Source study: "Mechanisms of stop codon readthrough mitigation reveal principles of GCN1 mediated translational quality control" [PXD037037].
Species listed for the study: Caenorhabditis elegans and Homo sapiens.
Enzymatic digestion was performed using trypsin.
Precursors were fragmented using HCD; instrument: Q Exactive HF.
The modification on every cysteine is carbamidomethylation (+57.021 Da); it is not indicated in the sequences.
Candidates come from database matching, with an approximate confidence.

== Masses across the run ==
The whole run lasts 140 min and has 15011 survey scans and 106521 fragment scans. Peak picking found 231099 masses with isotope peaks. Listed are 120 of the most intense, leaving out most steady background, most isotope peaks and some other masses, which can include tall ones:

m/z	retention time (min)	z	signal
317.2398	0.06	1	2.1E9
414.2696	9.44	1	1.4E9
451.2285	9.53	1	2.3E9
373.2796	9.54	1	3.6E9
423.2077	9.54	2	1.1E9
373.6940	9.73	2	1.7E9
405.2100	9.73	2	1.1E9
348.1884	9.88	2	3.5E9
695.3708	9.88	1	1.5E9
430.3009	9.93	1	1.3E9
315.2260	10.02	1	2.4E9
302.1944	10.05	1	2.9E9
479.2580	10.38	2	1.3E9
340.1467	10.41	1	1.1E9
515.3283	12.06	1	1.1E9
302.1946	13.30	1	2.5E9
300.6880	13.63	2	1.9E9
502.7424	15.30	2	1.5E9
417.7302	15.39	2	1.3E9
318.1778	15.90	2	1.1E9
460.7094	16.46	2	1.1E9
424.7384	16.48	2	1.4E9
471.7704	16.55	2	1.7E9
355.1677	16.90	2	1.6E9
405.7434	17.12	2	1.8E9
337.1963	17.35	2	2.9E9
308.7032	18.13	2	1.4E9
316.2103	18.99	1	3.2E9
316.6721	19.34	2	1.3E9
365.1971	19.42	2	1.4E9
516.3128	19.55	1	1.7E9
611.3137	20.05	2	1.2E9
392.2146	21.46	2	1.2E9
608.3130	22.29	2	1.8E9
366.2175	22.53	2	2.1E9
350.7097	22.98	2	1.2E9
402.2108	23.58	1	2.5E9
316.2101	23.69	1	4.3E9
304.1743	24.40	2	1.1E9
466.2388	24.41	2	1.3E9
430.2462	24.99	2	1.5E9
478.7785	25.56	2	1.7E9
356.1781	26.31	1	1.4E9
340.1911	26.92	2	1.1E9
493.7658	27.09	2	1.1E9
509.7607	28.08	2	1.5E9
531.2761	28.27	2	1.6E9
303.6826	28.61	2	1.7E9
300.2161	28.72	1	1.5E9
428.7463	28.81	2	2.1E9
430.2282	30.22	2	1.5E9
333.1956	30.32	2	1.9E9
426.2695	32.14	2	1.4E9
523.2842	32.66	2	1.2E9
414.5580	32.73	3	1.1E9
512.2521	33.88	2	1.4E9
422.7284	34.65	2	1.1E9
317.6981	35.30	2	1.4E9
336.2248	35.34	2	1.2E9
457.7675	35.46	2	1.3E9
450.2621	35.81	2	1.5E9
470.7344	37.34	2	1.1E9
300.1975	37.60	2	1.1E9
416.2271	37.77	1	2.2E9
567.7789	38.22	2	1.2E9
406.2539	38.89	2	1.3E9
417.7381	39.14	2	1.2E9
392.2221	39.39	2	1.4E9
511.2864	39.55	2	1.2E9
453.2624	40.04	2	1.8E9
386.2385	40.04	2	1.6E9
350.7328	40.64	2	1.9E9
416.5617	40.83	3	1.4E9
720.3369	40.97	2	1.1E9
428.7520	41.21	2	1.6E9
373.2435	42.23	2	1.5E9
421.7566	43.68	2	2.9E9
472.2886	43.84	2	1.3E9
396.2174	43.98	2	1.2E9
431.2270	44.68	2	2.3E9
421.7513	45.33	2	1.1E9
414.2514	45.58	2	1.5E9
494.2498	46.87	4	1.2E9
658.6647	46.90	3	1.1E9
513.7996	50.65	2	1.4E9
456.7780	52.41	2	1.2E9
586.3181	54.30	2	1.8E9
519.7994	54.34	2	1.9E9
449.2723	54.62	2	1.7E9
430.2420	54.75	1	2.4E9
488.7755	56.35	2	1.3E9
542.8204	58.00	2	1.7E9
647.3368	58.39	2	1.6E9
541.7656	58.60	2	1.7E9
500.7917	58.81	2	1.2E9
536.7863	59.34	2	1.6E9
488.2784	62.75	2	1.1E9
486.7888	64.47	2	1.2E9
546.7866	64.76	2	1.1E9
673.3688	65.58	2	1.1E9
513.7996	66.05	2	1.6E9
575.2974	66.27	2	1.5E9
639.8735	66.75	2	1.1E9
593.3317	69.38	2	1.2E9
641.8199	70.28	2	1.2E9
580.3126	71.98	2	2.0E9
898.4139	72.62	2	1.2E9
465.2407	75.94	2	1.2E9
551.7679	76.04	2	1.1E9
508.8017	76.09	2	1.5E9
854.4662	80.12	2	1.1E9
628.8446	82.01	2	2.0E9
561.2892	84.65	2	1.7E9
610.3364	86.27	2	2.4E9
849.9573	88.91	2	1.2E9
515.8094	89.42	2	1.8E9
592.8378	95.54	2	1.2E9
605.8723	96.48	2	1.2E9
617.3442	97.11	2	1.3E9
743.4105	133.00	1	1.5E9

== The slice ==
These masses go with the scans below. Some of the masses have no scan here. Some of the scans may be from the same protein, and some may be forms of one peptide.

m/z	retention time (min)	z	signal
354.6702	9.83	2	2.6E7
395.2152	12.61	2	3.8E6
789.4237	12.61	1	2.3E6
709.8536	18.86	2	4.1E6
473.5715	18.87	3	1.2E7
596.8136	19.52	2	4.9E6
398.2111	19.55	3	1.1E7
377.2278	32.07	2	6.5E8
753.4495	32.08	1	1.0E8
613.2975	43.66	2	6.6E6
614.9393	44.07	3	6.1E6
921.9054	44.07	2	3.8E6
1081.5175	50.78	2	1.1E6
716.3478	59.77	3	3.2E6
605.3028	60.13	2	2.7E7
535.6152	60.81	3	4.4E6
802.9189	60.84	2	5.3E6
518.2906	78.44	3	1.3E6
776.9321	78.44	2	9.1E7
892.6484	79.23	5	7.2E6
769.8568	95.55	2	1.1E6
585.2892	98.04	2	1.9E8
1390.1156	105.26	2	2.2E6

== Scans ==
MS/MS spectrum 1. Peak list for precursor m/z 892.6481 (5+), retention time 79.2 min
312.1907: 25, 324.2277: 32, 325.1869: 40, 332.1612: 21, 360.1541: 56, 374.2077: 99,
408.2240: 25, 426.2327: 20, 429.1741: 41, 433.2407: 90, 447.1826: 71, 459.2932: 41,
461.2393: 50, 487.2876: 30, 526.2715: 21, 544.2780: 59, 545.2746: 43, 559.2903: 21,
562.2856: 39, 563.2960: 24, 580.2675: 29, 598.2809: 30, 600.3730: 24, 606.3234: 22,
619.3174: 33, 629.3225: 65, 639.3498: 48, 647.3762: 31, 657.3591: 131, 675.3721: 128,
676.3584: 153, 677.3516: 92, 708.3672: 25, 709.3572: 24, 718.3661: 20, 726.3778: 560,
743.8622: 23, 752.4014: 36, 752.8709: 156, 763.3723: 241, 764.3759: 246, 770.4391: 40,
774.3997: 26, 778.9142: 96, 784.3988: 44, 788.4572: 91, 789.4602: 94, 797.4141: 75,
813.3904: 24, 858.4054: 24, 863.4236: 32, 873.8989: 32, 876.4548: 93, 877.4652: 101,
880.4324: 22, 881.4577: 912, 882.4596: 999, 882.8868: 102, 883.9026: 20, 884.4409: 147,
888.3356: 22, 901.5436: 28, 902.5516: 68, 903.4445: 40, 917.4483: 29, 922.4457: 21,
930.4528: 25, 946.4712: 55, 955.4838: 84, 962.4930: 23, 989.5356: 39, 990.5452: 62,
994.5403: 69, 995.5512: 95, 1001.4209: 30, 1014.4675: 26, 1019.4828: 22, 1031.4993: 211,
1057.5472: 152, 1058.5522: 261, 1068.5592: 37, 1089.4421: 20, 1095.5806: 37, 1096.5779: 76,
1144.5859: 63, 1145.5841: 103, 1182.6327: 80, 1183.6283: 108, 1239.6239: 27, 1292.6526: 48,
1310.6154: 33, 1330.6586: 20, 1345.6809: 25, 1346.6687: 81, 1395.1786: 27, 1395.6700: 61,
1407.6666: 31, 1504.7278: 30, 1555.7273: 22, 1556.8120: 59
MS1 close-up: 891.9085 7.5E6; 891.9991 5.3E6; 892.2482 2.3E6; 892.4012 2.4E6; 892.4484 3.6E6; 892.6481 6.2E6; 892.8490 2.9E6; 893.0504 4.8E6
Marked peaks: no ion series assigned
Likeliest peptide: unassigned

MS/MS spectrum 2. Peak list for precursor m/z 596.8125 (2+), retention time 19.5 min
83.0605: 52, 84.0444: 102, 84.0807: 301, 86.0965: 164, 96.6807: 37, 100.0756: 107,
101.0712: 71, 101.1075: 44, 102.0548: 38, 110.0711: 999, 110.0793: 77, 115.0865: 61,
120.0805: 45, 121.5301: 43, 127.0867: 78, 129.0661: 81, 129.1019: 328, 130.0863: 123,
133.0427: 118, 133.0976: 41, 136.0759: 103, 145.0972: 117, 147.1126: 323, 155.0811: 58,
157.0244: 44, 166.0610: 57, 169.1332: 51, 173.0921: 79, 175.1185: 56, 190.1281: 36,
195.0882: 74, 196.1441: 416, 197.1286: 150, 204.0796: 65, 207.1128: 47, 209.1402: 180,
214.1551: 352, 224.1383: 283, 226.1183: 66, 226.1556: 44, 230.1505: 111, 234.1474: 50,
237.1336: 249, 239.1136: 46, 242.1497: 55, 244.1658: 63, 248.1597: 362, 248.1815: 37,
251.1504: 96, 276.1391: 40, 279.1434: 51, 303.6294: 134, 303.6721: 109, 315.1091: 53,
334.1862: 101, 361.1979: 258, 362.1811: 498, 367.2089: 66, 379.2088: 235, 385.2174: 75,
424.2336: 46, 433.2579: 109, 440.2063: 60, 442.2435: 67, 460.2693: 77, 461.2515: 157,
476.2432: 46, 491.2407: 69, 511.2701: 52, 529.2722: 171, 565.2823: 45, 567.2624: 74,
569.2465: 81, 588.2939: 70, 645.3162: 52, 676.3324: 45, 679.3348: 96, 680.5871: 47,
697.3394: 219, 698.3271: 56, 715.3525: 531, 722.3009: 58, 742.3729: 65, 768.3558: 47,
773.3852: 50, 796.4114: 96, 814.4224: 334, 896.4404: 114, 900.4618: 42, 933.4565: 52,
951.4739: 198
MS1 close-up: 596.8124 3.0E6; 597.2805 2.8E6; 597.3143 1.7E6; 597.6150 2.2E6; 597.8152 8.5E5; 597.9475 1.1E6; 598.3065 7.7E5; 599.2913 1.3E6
Marked peaks: {"imm Q-17": 84.0444, "imm K-17": 84.0807, "imm L/I": 86.0965, "a1": 101.0712, "imm K": 101.1075, "imm H": 110.0711, "y1-18": 129.1019, "y1-17": 130.0863, "y1": 147.1126, "internal-GH": 195.0882, "internal-HV-28": 209.1402, "a2": 214.1551, "b2-18": 224.1383, "y2-18": 230.1505, "internal-HV": 237.1336, "internal-HT": 239.1136, "b2": 242.1497, "y2": 248.1597, "internal-IH": 251.1504, "b3-18": 361.1979, "b3-17": 362.1811, "y3-18": 367.2089, "b3": 379.2088, "y3": 385.2174, "y4-18": 424.2336, "y4": 442.2435, "b4-18": 460.2693, "b4-17": 461.2515, "y8(2+)": 476.2432, "y5": 529.2722, "y6-18": 697.3394, "y6-17": 698.3271, "y6": 715.3525, "y7-18": 796.4114, "y7": 814.4224, "y8": 951.4739}
Likeliest peptide: QIHVWSGHTK (prob. 99%)

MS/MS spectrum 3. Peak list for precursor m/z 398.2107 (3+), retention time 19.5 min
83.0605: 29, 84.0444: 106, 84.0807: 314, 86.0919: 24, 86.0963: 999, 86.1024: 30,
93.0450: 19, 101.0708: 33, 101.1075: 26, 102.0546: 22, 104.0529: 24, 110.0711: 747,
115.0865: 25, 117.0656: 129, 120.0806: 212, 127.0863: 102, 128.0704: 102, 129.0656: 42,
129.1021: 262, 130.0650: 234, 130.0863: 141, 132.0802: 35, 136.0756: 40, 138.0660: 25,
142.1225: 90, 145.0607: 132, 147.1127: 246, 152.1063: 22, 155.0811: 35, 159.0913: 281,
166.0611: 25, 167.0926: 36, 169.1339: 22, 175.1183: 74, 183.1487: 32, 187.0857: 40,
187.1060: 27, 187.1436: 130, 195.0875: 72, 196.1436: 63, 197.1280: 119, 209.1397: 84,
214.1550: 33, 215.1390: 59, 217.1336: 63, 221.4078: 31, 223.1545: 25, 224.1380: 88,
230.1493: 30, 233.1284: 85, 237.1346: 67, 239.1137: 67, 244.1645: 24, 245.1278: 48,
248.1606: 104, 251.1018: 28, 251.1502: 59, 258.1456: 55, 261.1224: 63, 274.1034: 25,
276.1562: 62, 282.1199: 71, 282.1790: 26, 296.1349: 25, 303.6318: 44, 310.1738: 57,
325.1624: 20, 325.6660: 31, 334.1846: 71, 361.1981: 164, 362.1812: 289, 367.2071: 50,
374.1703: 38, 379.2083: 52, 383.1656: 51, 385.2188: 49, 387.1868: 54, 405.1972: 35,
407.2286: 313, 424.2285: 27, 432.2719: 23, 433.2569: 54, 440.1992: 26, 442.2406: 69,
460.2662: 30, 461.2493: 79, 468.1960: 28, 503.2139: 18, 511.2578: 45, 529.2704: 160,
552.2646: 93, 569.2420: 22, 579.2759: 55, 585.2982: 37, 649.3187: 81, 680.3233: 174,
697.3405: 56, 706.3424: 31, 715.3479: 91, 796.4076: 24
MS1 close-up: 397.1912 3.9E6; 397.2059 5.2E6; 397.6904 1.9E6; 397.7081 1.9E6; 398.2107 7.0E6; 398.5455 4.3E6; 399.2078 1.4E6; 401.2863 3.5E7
Same neutral mass as scan 2, in a different charge state and at about the same time. Shared peaks include that scan's b3, y1, y2, y3, y4, y5 and y6.
Marked peaks: {"imm Q-17": 84.0444, "imm K-17": 84.0807, "imm L/I": 86.0963, "a1": 101.0708, "imm K": 101.1075, "imm H": 110.0711, "y1-18": 129.1021, "y1-17": 130.0863, "y1": 147.1127, "imm W": 159.0913, "internal-GH-28": 167.0926, "internal-GH": 195.0875, "internal-HV-28": 209.1397, "a2": 214.1550, "internal-IH-28": 223.1545, "b2-18": 224.1380, "y2-18": 230.1493, "internal-HV": 237.1346, "internal-HT": 239.1137, "y2": 248.1606, "internal-IH": 251.1502, "internal-SGH": 282.1199, "internal-GHT": 296.1349, "b3-18": 361.1981, "b3-17": 362.1812, "y3-18": 367.2071, "b3": 379.2083, "internal-SGHT": 383.1656, "y3": 385.2188, "y4-18": 424.2285, "y4": 442.2406, "b4-18": 460.2662, "b4-17": 461.2493, "internal-WSGH": 468.1960, "y5-18": 511.2578, "y5": 529.2704, "y6-18": 697.3405, "y6": 715.3479, "y7-18": 796.4076}
Likeliest peptide: QIHVWSGHTK (prob. 99%)
Probably mixed in: SGPFEEK, charge 2, m/z 397.19; its peaks: b2 145.0607, y2 276.1562, y3 405.1972, y4 552.2646, y5 649.3187, y6 706.3424

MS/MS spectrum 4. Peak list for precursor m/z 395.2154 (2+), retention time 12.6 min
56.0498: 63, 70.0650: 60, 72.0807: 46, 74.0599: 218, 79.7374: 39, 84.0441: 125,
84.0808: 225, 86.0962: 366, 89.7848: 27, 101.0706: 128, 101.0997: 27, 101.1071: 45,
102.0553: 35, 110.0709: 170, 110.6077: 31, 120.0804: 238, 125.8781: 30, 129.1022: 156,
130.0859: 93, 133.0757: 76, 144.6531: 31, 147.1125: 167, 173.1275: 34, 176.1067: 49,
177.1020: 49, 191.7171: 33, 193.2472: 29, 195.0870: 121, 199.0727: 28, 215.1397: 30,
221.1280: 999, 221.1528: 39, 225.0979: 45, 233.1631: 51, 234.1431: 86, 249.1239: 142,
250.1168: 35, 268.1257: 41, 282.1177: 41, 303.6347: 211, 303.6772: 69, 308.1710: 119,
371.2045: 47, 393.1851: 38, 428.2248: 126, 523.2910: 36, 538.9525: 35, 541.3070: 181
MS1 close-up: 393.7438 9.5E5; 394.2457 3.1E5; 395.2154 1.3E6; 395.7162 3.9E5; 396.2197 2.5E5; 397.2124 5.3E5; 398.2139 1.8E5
Marked peaks: {"a1": 74.0599, "imm K-17": 84.0808, "imm L/I": 86.0962, "imm K": 101.1071, "imm H": 110.0709, "imm F": 120.0804, "y1-18": 129.1022, "y1-17": 130.0859, "y1": 147.1125, "internal-GH": 195.0870, "a2": 221.1280, "internal-HS": 225.0979, "y2": 234.1431, "b2": 249.1239, "internal-GHS": 282.1177, "internal-IGH": 308.1710, "y3": 371.2045, "y4": 428.2248, "y5-18": 523.2910, "y5": 541.3070}
Likeliest peptide: TFIGHSK (prob. 99%)

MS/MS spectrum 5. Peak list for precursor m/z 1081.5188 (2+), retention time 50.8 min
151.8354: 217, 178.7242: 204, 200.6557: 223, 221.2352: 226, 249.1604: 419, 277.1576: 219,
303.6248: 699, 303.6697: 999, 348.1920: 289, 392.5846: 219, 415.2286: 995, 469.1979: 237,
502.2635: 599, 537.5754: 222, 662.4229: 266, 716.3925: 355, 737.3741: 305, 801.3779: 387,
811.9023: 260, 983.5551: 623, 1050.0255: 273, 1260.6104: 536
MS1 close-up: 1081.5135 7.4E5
Marked peaks: {"a2": 249.1604, "b2": 277.1576, "b3": 348.1920, "y4": 415.2286, "y5": 502.2635, "y7": 716.3925, "y10": 983.5551}
Likeliest peptide: YIAEPSM[+15.9949]HSM[+15.9949]PAVTLSPNGK (prob. 90%)

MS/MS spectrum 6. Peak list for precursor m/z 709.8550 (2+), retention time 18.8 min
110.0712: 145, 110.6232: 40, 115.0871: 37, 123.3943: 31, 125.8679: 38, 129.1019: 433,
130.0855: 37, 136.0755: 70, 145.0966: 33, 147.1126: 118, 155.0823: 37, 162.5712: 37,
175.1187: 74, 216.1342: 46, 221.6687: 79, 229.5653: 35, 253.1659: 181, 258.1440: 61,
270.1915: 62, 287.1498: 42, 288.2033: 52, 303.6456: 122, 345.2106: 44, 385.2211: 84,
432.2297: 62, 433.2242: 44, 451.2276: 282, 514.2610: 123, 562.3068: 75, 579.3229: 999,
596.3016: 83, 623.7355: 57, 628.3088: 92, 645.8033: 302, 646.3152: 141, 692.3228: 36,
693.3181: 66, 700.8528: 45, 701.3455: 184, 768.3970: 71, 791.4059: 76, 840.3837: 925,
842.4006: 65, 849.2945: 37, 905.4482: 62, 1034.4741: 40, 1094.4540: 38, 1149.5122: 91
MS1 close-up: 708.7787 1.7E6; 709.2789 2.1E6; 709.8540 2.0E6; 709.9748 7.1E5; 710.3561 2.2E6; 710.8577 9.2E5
Marked peaks: {"y1-18": 129.1019, "y1-17": 130.0855, "y1": 147.1126, "b2-17": 253.1659, "y2-18": 258.1440, "b2": 270.1915, "b3": 385.2211, "b4": 514.2610, "y4": 579.3229, "b5": 628.3088, "precursor-18(2+)": 700.8528, "precursor-17(2+)": 701.3455, "y6": 791.4059, "b7": 840.3837, "y7": 905.4482, "y8": 1034.4741, "y9": 1149.5122}
Likeliest peptide: LRDENPDFREK (prob. 99%)

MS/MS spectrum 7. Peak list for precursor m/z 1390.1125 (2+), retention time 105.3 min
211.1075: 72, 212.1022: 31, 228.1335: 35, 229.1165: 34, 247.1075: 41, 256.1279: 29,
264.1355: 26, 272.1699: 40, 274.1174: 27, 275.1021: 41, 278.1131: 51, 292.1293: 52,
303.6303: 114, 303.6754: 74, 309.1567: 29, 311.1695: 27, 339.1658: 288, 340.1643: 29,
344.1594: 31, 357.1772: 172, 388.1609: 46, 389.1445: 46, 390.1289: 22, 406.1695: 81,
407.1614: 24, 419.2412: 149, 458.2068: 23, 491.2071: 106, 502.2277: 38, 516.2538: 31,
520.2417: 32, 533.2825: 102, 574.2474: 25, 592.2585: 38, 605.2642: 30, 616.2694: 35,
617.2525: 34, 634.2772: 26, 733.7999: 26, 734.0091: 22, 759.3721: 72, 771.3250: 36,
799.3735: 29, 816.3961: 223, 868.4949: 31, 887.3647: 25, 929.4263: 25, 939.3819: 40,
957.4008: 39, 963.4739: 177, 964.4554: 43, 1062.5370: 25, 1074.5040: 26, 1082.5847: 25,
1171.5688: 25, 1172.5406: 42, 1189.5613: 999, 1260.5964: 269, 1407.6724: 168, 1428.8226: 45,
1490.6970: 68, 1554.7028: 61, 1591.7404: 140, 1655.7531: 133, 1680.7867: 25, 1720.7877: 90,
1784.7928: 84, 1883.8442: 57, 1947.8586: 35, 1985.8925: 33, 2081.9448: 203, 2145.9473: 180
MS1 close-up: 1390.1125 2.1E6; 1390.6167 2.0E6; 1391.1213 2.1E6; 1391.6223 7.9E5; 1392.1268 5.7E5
Marked peaks: {"b2-18": 211.1075, "internal-NP": 212.1022, "internal-VQ": 228.1335, "b2": 229.1165, "internal-QY-28": 264.1355, "internal-YN": 278.1131, "internal-QY": 292.1293, "b3-18": 339.1658, "b3": 357.1772, "internal-QYN": 406.1695, "y3": 419.2412, "b4-18": 502.2277, "y4-17": 516.2538, "b4": 520.2417, "y4": 533.2825, "internal-PTYET": 592.2585, "b5-18": 616.2694, "b5-17": 617.2525, "b5": 634.2772, "y6": 759.3721, "y7-17": 799.3735, "y7": 816.3961, "y8": 963.4739, "y9-18": 1074.5040, "y10-18": 1171.5688, "y10-17": 1172.5406, "y10": 1189.5613, "y11": 1260.5964, "y12": 1407.6724, "y13-64": 1490.6970, "y13": 1554.7028, "y14": 1655.7531, "y15-64": 1720.7877, "y15": 1784.7928, "y16": 1947.8586, "y18-64": 2081.9448, "y18": 2145.9473}
Likeliest peptide: EVQYNPTYETM[+15.9949]FAPEFGPENPFR (prob. 99%)

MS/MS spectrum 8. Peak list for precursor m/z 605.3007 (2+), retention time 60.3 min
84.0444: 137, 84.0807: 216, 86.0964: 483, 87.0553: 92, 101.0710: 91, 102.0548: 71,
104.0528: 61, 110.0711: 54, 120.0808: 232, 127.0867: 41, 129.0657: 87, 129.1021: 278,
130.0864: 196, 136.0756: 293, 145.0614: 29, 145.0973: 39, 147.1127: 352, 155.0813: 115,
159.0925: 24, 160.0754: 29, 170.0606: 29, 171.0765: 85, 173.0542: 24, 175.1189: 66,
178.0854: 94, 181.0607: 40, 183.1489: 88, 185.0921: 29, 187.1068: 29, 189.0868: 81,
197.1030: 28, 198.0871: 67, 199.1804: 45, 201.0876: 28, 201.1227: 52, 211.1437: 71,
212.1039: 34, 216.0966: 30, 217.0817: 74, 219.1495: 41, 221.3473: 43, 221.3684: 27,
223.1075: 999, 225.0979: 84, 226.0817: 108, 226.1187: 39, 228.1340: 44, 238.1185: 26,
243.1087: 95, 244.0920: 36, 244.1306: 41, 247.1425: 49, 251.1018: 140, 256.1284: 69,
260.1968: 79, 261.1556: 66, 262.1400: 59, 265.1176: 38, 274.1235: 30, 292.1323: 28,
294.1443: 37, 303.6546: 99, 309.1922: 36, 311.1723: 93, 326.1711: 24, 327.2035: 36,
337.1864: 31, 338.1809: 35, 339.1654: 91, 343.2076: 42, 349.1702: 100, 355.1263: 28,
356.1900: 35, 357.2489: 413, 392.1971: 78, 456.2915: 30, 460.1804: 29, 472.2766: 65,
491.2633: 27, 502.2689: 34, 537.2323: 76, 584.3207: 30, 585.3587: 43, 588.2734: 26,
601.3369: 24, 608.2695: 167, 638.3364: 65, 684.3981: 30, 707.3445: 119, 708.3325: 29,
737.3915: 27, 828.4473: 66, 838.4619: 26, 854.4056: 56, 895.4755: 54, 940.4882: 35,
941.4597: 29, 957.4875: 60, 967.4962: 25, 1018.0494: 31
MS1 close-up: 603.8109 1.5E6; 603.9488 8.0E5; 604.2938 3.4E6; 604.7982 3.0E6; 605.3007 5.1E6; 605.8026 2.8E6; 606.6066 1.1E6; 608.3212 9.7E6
Marked peaks: {"imm Q-17": 84.0444, "imm K-17": 84.0807, "imm L/I": 86.0964, "imm N": 87.0553, "a1": 101.0710, "imm M": 104.0528, "imm F": 120.0808, "y1-18": 129.1021, "y1-17": 130.0864, "y1": 147.1127, "b2-18": 225.0979, "b2-17": 226.0817, "internal-VAG": 228.1340, "b2": 243.1087, "y2-18": 244.1306, "y2": 262.1400, "b3-18": 338.1809, "b3-17": 339.1654, "y3": 349.1702, "b3": 356.1900, "y5": 537.2323, "b5-18": 584.3207, "y6": 608.2695, "y7": 707.3445, "y8": 854.4056, "y9": 967.4962}
Likeliest peptide: QNLFVAGMSDK (prob. 99%)

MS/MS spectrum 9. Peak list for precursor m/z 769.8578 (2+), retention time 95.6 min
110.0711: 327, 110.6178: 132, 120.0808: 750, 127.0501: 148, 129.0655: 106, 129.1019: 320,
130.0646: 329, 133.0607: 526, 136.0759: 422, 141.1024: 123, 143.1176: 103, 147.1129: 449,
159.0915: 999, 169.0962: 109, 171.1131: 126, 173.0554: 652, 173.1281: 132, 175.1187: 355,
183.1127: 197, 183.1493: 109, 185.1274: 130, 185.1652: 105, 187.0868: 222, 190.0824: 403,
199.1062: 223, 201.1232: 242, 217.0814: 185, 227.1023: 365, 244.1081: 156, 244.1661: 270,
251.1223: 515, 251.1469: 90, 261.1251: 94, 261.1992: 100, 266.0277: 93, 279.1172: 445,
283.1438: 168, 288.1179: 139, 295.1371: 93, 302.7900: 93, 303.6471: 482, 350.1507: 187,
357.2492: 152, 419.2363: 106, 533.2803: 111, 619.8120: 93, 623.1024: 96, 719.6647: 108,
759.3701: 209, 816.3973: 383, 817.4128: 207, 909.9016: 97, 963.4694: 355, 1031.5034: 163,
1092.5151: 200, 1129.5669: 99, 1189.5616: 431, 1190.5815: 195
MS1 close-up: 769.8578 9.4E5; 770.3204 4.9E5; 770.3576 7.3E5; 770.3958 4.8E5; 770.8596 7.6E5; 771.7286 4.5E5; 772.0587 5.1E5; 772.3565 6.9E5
Compared with scan 7, this peptide measures about 1240.51 Da lighter. The peaks in common include scan 7's y3, y4, y6, y7, y8 and y10.
Marked peaks: {"imm F": 120.0808, "y1": 175.1187, "a2": 251.1223, "b2": 279.1172, "b3": 350.1507, "y3": 419.2363, "y4": 533.2803, "y6": 759.3701, "y7": 816.3973, "y8": 963.4694, "y9": 1092.5151, "y10": 1189.5616}
Likeliest peptide: MFAPEFGPENPFR (prob. 99%)

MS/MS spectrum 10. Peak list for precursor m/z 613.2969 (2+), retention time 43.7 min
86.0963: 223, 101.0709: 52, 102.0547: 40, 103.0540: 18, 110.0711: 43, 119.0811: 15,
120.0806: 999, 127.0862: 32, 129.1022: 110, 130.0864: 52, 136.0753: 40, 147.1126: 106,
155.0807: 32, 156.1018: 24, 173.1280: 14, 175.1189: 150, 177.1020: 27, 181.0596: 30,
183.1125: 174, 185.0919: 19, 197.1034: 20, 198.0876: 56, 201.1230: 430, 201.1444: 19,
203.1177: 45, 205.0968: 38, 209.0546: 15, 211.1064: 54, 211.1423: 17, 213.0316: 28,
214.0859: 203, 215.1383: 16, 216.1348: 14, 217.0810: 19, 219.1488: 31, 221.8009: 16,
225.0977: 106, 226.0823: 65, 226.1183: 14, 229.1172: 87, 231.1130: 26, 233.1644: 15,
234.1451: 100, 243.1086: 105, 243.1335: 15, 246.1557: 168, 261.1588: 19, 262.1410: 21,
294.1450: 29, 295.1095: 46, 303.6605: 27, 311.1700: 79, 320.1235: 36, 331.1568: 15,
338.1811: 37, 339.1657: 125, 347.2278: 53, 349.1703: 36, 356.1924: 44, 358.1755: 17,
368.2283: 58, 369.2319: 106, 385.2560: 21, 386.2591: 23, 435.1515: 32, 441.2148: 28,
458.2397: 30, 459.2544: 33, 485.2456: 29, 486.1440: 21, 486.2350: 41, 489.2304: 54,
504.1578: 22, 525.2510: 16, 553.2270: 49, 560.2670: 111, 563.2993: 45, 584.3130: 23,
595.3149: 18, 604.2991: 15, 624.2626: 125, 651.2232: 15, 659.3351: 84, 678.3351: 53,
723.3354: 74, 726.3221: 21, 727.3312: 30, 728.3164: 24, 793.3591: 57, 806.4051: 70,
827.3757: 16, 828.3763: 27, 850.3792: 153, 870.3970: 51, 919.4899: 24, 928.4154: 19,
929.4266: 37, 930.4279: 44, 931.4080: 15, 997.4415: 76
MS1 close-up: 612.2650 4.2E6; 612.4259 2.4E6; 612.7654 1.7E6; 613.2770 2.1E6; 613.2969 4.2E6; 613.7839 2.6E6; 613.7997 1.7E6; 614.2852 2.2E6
Against scan 8, the neutral mass is about 15.99 Da heavier. Recurring here: scan 8's b2, b3, y1, y2 and y3. Moved by the same mass: scan 8's y5 to 553.2270, y6 to 624.2626, y7 to 723.3354, y8 to 870.3970.
Marked peaks: {"imm L/I": 86.0963, "a1": 101.0709, "imm F": 120.0806, "y1-18": 129.1022, "y1-17": 130.0864, "y1": 147.1126, "b2-18": 225.0977, "b2-17": 226.0823, "b2": 243.1086, "y2": 262.1410, "y3-18": 331.1568, "b3-18": 338.1811, "b3-17": 339.1657, "y3": 349.1703, "b3": 356.1924, "b4-18": 485.2456, "b4-17": 486.2350, "y5-64": 489.2304, "y5": 553.2270, "y6-64": 560.2670, "b5-18": 584.3130, "precursor-18(2+)": 604.2991, "y6": 624.2626, "y7-64": 659.3351, "y7": 723.3354, "y8-64": 806.4051, "y8": 870.3970, "y9-64": 919.4899}
Likeliest peptide: QNLFVAGM[+15.9949]SDK (prob. 99%)

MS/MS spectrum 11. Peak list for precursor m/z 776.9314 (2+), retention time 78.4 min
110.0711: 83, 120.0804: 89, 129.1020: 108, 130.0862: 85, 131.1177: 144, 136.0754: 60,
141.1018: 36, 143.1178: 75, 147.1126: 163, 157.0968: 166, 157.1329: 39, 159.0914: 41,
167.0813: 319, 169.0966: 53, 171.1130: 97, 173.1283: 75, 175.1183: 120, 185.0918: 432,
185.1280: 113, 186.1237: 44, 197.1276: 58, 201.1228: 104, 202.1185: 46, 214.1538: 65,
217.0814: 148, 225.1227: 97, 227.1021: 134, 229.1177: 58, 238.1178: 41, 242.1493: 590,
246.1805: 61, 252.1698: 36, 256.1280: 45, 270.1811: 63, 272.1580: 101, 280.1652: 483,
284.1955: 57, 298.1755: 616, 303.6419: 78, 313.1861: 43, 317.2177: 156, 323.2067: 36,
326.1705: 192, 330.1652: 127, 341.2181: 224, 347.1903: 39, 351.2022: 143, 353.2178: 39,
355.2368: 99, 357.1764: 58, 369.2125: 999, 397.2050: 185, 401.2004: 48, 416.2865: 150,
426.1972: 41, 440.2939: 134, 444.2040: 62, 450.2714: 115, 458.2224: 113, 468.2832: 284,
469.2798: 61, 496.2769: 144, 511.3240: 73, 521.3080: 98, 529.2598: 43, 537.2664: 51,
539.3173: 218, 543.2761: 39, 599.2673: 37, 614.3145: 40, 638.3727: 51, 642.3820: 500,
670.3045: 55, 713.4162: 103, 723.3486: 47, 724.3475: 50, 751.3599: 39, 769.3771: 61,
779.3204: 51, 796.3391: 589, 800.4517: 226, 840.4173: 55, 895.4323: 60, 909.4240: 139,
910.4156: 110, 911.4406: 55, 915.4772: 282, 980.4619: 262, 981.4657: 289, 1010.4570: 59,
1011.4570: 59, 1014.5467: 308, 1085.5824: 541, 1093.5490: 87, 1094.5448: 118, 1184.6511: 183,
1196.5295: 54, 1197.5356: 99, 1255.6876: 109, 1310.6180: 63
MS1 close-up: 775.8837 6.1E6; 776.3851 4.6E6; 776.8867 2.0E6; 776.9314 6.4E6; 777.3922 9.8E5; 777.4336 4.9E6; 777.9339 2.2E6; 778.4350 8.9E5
Marked peaks: {"y1-18": 129.1020, "y1-17": 130.0862, "internal-AP-28": 141.1018, "internal-AV-28": 143.1178, "y1": 147.1126, "a2": 157.0968, "internal-LA-28": 157.1329, "b2-18": 167.0813, "internal-AP": 169.0966, "internal-AV": 171.1130, "internal-SL-28": 173.1283, "b2": 185.0918, "internal-LA": 185.1280, "internal-SL": 201.1228, "internal-PE": 227.1021, "internal-EV": 229.1177, "internal-SAP-18": 238.1178, "internal-AVA": 242.1493, "y2": 246.1805, "internal-SAP": 256.1280, "a3": 270.1811, "internal-SLA": 272.1580, "b3-18": 280.1652, "internal-LAV": 284.1955, "b3": 298.1755, "y3": 317.2177, "internal-PEV": 326.1705, "a4": 341.2181, "b4-18": 351.2022, "b4": 369.2125, "internal-APEV": 397.2050, "y4": 416.2865, "b5-18": 450.2714, "b5": 468.2832, "internal-PEVAV": 496.2769, "a6": 511.3240, "b6-18": 521.3080, "b6": 539.3173, "y6": 642.3820, "y7": 713.4162, "y8": 800.4517, "y9": 915.4772, "y10": 1014.5467, "y11": 1085.5824, "y12": 1184.6511, "y13": 1255.6876}
Likeliest peptide: PSLAVAVDSAPEVAVK (prob. 99%)

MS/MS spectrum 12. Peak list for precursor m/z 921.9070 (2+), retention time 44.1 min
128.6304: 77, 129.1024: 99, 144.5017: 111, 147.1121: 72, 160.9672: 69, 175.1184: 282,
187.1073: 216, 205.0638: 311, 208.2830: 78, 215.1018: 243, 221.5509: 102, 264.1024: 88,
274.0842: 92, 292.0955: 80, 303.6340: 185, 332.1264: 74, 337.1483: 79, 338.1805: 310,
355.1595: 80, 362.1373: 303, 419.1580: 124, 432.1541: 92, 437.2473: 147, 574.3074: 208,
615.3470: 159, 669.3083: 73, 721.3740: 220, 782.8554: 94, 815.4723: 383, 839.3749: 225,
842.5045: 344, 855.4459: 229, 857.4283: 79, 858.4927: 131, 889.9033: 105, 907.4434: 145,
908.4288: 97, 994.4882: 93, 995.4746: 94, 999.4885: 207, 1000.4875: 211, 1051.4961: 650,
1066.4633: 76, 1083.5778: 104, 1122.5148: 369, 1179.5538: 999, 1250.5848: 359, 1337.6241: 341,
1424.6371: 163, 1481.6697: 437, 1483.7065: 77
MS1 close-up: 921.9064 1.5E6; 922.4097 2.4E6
Marked peaks: {"y1": 175.1184, "a2": 187.1073, "internal-M[+15.9949]G": 205.0638, "b2": 215.1018, "internal-M[+15.9949]GS-18": 274.0842, "internal-M[+15.9949]GS": 292.0955, "y2": 338.1805, "b4-64": 355.1595, "b3": 362.1373, "b4": 419.1580, "y3": 437.2473, "y4": 574.3074, "y13(2+)": 669.3083, "y5": 721.3740, "precursor-64(2+)": 889.9033, "y7": 907.4434, "y8": 994.4882, "y9": 1051.4961, "y10": 1122.5148, "y11": 1179.5538, "y12": 1250.5848, "y13": 1337.6241, "y14": 1424.6371, "y15": 1481.6697}
Likeliest peptide: DVM[+15.9949]GSSAGAGSGEFHVYR (prob. 99%)

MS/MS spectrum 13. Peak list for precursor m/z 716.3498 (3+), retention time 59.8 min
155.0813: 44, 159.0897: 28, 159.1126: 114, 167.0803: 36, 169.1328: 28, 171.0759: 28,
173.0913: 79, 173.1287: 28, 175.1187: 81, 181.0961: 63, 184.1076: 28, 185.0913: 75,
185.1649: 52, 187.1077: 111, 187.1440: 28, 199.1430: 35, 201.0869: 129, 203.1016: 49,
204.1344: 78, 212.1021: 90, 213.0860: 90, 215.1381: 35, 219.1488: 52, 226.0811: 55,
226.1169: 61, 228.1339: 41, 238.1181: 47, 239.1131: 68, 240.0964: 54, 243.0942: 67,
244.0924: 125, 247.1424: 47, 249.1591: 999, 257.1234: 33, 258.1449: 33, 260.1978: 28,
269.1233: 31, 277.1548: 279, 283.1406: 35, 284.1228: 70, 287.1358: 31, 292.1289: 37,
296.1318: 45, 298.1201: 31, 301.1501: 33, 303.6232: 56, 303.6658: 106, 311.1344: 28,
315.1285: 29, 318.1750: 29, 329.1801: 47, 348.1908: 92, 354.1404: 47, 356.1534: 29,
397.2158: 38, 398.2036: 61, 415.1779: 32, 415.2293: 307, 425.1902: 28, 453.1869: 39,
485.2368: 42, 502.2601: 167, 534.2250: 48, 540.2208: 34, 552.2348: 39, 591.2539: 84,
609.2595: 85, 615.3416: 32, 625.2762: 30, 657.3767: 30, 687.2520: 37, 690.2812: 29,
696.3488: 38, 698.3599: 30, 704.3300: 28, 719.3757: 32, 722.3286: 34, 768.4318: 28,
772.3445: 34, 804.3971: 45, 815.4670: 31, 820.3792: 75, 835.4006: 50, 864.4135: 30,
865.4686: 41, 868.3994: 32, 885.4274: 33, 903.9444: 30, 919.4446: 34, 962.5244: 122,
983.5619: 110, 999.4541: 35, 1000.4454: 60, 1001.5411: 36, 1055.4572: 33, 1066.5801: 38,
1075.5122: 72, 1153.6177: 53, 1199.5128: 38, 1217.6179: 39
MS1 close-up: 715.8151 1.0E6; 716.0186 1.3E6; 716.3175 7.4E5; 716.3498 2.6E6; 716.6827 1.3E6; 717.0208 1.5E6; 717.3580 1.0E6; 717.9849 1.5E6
Marked peaks: {"y2-17": 187.1077, "y2": 204.1344, "a2": 249.1591, "internal-PNG": 269.1233, "b2": 277.1548, "y3-17": 301.1501, "y3": 318.1750, "b3": 348.1908, "internal-SPNG": 356.1534, "y4-18": 397.2158, "y4-17": 398.2036, "y4": 415.2293, "y5-17": 485.2368, "y5": 502.2601, "internal-PSMHS": 540.2208, "y6": 615.3416, "y8": 815.4670, "y16(2+)": 835.4006, "y10": 983.5619, "y12-64": 1153.6177, "y12": 1217.6179}
Likeliest peptide: YIAEPSMHSM[+15.9949]PAVTLSPNGK isolated at M+1 (prob. 95%)

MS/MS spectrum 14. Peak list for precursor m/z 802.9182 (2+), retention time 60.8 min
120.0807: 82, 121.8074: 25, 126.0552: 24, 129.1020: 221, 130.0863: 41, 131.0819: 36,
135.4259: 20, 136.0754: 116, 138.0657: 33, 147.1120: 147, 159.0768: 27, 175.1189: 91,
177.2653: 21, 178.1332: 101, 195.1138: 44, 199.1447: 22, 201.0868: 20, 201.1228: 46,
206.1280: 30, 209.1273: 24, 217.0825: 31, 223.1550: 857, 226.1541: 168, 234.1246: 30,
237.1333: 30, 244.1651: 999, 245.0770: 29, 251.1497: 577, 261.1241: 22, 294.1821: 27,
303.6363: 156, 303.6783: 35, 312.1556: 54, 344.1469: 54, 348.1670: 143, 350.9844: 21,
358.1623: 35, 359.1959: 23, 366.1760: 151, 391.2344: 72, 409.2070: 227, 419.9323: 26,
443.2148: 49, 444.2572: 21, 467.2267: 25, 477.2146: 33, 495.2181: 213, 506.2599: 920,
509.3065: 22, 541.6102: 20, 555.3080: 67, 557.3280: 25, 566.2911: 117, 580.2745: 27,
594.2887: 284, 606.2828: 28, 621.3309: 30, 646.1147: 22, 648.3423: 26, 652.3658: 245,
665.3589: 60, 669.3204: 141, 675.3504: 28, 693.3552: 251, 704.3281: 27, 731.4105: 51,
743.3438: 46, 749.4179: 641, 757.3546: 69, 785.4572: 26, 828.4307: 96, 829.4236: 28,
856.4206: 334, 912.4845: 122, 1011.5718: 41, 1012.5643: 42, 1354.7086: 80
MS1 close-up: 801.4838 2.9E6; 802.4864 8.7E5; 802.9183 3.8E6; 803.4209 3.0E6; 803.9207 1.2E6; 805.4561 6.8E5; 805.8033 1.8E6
Marked peaks: {"y1-18": 129.1020, "y1-17": 130.0863, "imm Y": 136.0754, "y1": 147.1120, "internal-PP": 195.1138, "internal-VV": 199.1447, "internal-DE-28": 217.0825, "a2": 223.1550, "y2-18": 226.1541, "y2": 244.1651, "internal-DE": 245.0770, "b2": 251.1497, "internal-YP": 261.1241, "internal-PPV": 294.1821, "internal-PVD": 312.1556, "internal-DEV": 344.1469, "b3-18": 348.1670, "internal-IDE": 358.1623, "y3": 359.1959, "b3": 366.1760, "internal-PPPV": 391.2344, "internal-PPVD": 409.2070, "internal-DEVV": 443.2148, "a4": 467.2267, "b4-18": 477.2146, "b4": 495.2181, "internal-PPPVD": 506.2599, "y5": 555.3080, "a5": 566.2911, "b5": 594.2887, "y6": 652.3658, "a6": 665.3589, "b6-18": 675.3504, "b6": 693.3552, "y7-18": 731.4105, "y7": 749.4179, "b7": 856.4206, "y8": 912.4845}
Likeliest peptide: HIDEVVYPPPVDPK (prob. 99%)

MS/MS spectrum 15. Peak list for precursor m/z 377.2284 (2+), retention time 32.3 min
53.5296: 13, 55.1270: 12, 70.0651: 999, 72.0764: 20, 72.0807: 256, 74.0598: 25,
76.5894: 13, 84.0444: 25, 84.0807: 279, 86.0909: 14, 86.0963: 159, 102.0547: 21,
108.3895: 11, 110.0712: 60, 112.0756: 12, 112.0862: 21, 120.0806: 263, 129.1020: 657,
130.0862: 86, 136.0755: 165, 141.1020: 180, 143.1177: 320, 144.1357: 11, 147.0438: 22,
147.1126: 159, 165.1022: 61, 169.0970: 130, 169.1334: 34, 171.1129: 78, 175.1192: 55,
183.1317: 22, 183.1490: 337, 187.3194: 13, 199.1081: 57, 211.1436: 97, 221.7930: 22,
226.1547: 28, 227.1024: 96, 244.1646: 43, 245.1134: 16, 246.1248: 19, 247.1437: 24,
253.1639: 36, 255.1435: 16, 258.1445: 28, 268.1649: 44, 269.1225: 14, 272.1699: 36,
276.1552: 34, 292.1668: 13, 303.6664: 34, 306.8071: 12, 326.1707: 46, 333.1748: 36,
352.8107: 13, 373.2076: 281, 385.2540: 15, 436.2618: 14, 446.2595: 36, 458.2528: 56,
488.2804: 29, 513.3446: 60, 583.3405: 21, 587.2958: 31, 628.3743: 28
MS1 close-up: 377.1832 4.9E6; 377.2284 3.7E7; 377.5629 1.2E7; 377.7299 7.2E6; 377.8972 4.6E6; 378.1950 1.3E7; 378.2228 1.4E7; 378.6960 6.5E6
Marked peaks: {"imm P": 70.0651, "imm V": 72.0807, "imm E-18": 84.0444, "imm K-17": 84.0807, "imm L/I": 86.0963, "imm E": 102.0547, "y1-18": 129.1020, "y1-17": 130.0862, "a2": 143.1177, "y1": 147.1126, "b2": 171.1129, "internal-PI-28": 183.1490, "internal-PE-28": 199.1081, "internal-PI": 211.1436, "internal-PE": 227.1024, "y2-18": 258.1445, "b3": 268.1649, "y2": 276.1552, "y3": 373.2076, "y5": 583.3405}
Likeliest peptide: AVPIPEK (prob. 90%)

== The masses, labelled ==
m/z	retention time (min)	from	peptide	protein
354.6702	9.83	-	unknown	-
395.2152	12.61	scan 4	TFIGHSK	CDC40
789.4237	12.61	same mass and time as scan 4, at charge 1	TFIGHSK	CDC40
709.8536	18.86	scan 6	LRDENPDFREK	FAR1
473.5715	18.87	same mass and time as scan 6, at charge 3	LRDENPDFREK	FAR1
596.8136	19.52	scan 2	QIHVWSGHTK	CDC40
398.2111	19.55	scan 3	QIHVWSGHTK	CDC40
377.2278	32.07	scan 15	AVPIPEK	PRKRIP1
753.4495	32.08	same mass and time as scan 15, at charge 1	AVPIPEK	PRKRIP1
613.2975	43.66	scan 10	QNLFVAGM[+15.9949]SDK	CDC40
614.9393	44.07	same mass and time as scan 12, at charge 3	DVM[+15.9949]GSSAGAGSGEFHVYR	PRKRIP1
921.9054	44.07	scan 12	DVM[+15.9949]GSSAGAGSGEFHVYR	PRKRIP1
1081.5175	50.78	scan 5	YIAEPSM[+15.9949]HSM[+15.9949]PAVTLSPNGK	CDC40
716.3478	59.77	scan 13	YIAEPSMHSM[+15.9949]PAVTLSPNGK isolated at M+1	CDC40
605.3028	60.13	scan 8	QNLFVAGMSDK	CDC40
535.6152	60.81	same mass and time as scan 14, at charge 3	HIDEVVYPPPVDPK	FAR1
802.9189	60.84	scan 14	HIDEVVYPPPVDPK	FAR1
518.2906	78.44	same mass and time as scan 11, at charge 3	PSLAVAVDSAPEVAVK	CDC40
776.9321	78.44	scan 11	PSLAVAVDSAPEVAVK	CDC40
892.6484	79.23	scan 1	unknown	-
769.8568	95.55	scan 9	MFAPEFGPENPFR	CDC40
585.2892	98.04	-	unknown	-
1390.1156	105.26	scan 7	EVQYNPTYETM[+15.9949]FAPEFGPENPFR	CDC40

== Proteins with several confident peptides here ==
- Scans 2, 3, 4, 5, 7, 8, 9, 10, 11 and 13: 7 peptides of Pre-mRNA-processing factor 17 (CDC40, O60508, Homo sapiens). These scans cover residues 48-63, 78-100, 280-289, 327-333, 388-398 and 455-474 of its 579 residues.
- Scans 6 and 14: 2 peptides of Fatty acyl-CoA reductase 1 (FAR1, Q8WVX9, Homo sapiens). These scans cover residues 68-78 and 162-175 of its 515 residues.
- Scans 12 and 15: 2 peptides of PRKR-interacting protein 1 (PRKRIP1, Q9H875, Homo sapiens). These scans cover residues 45-51 and 66-83 of its 184 residues.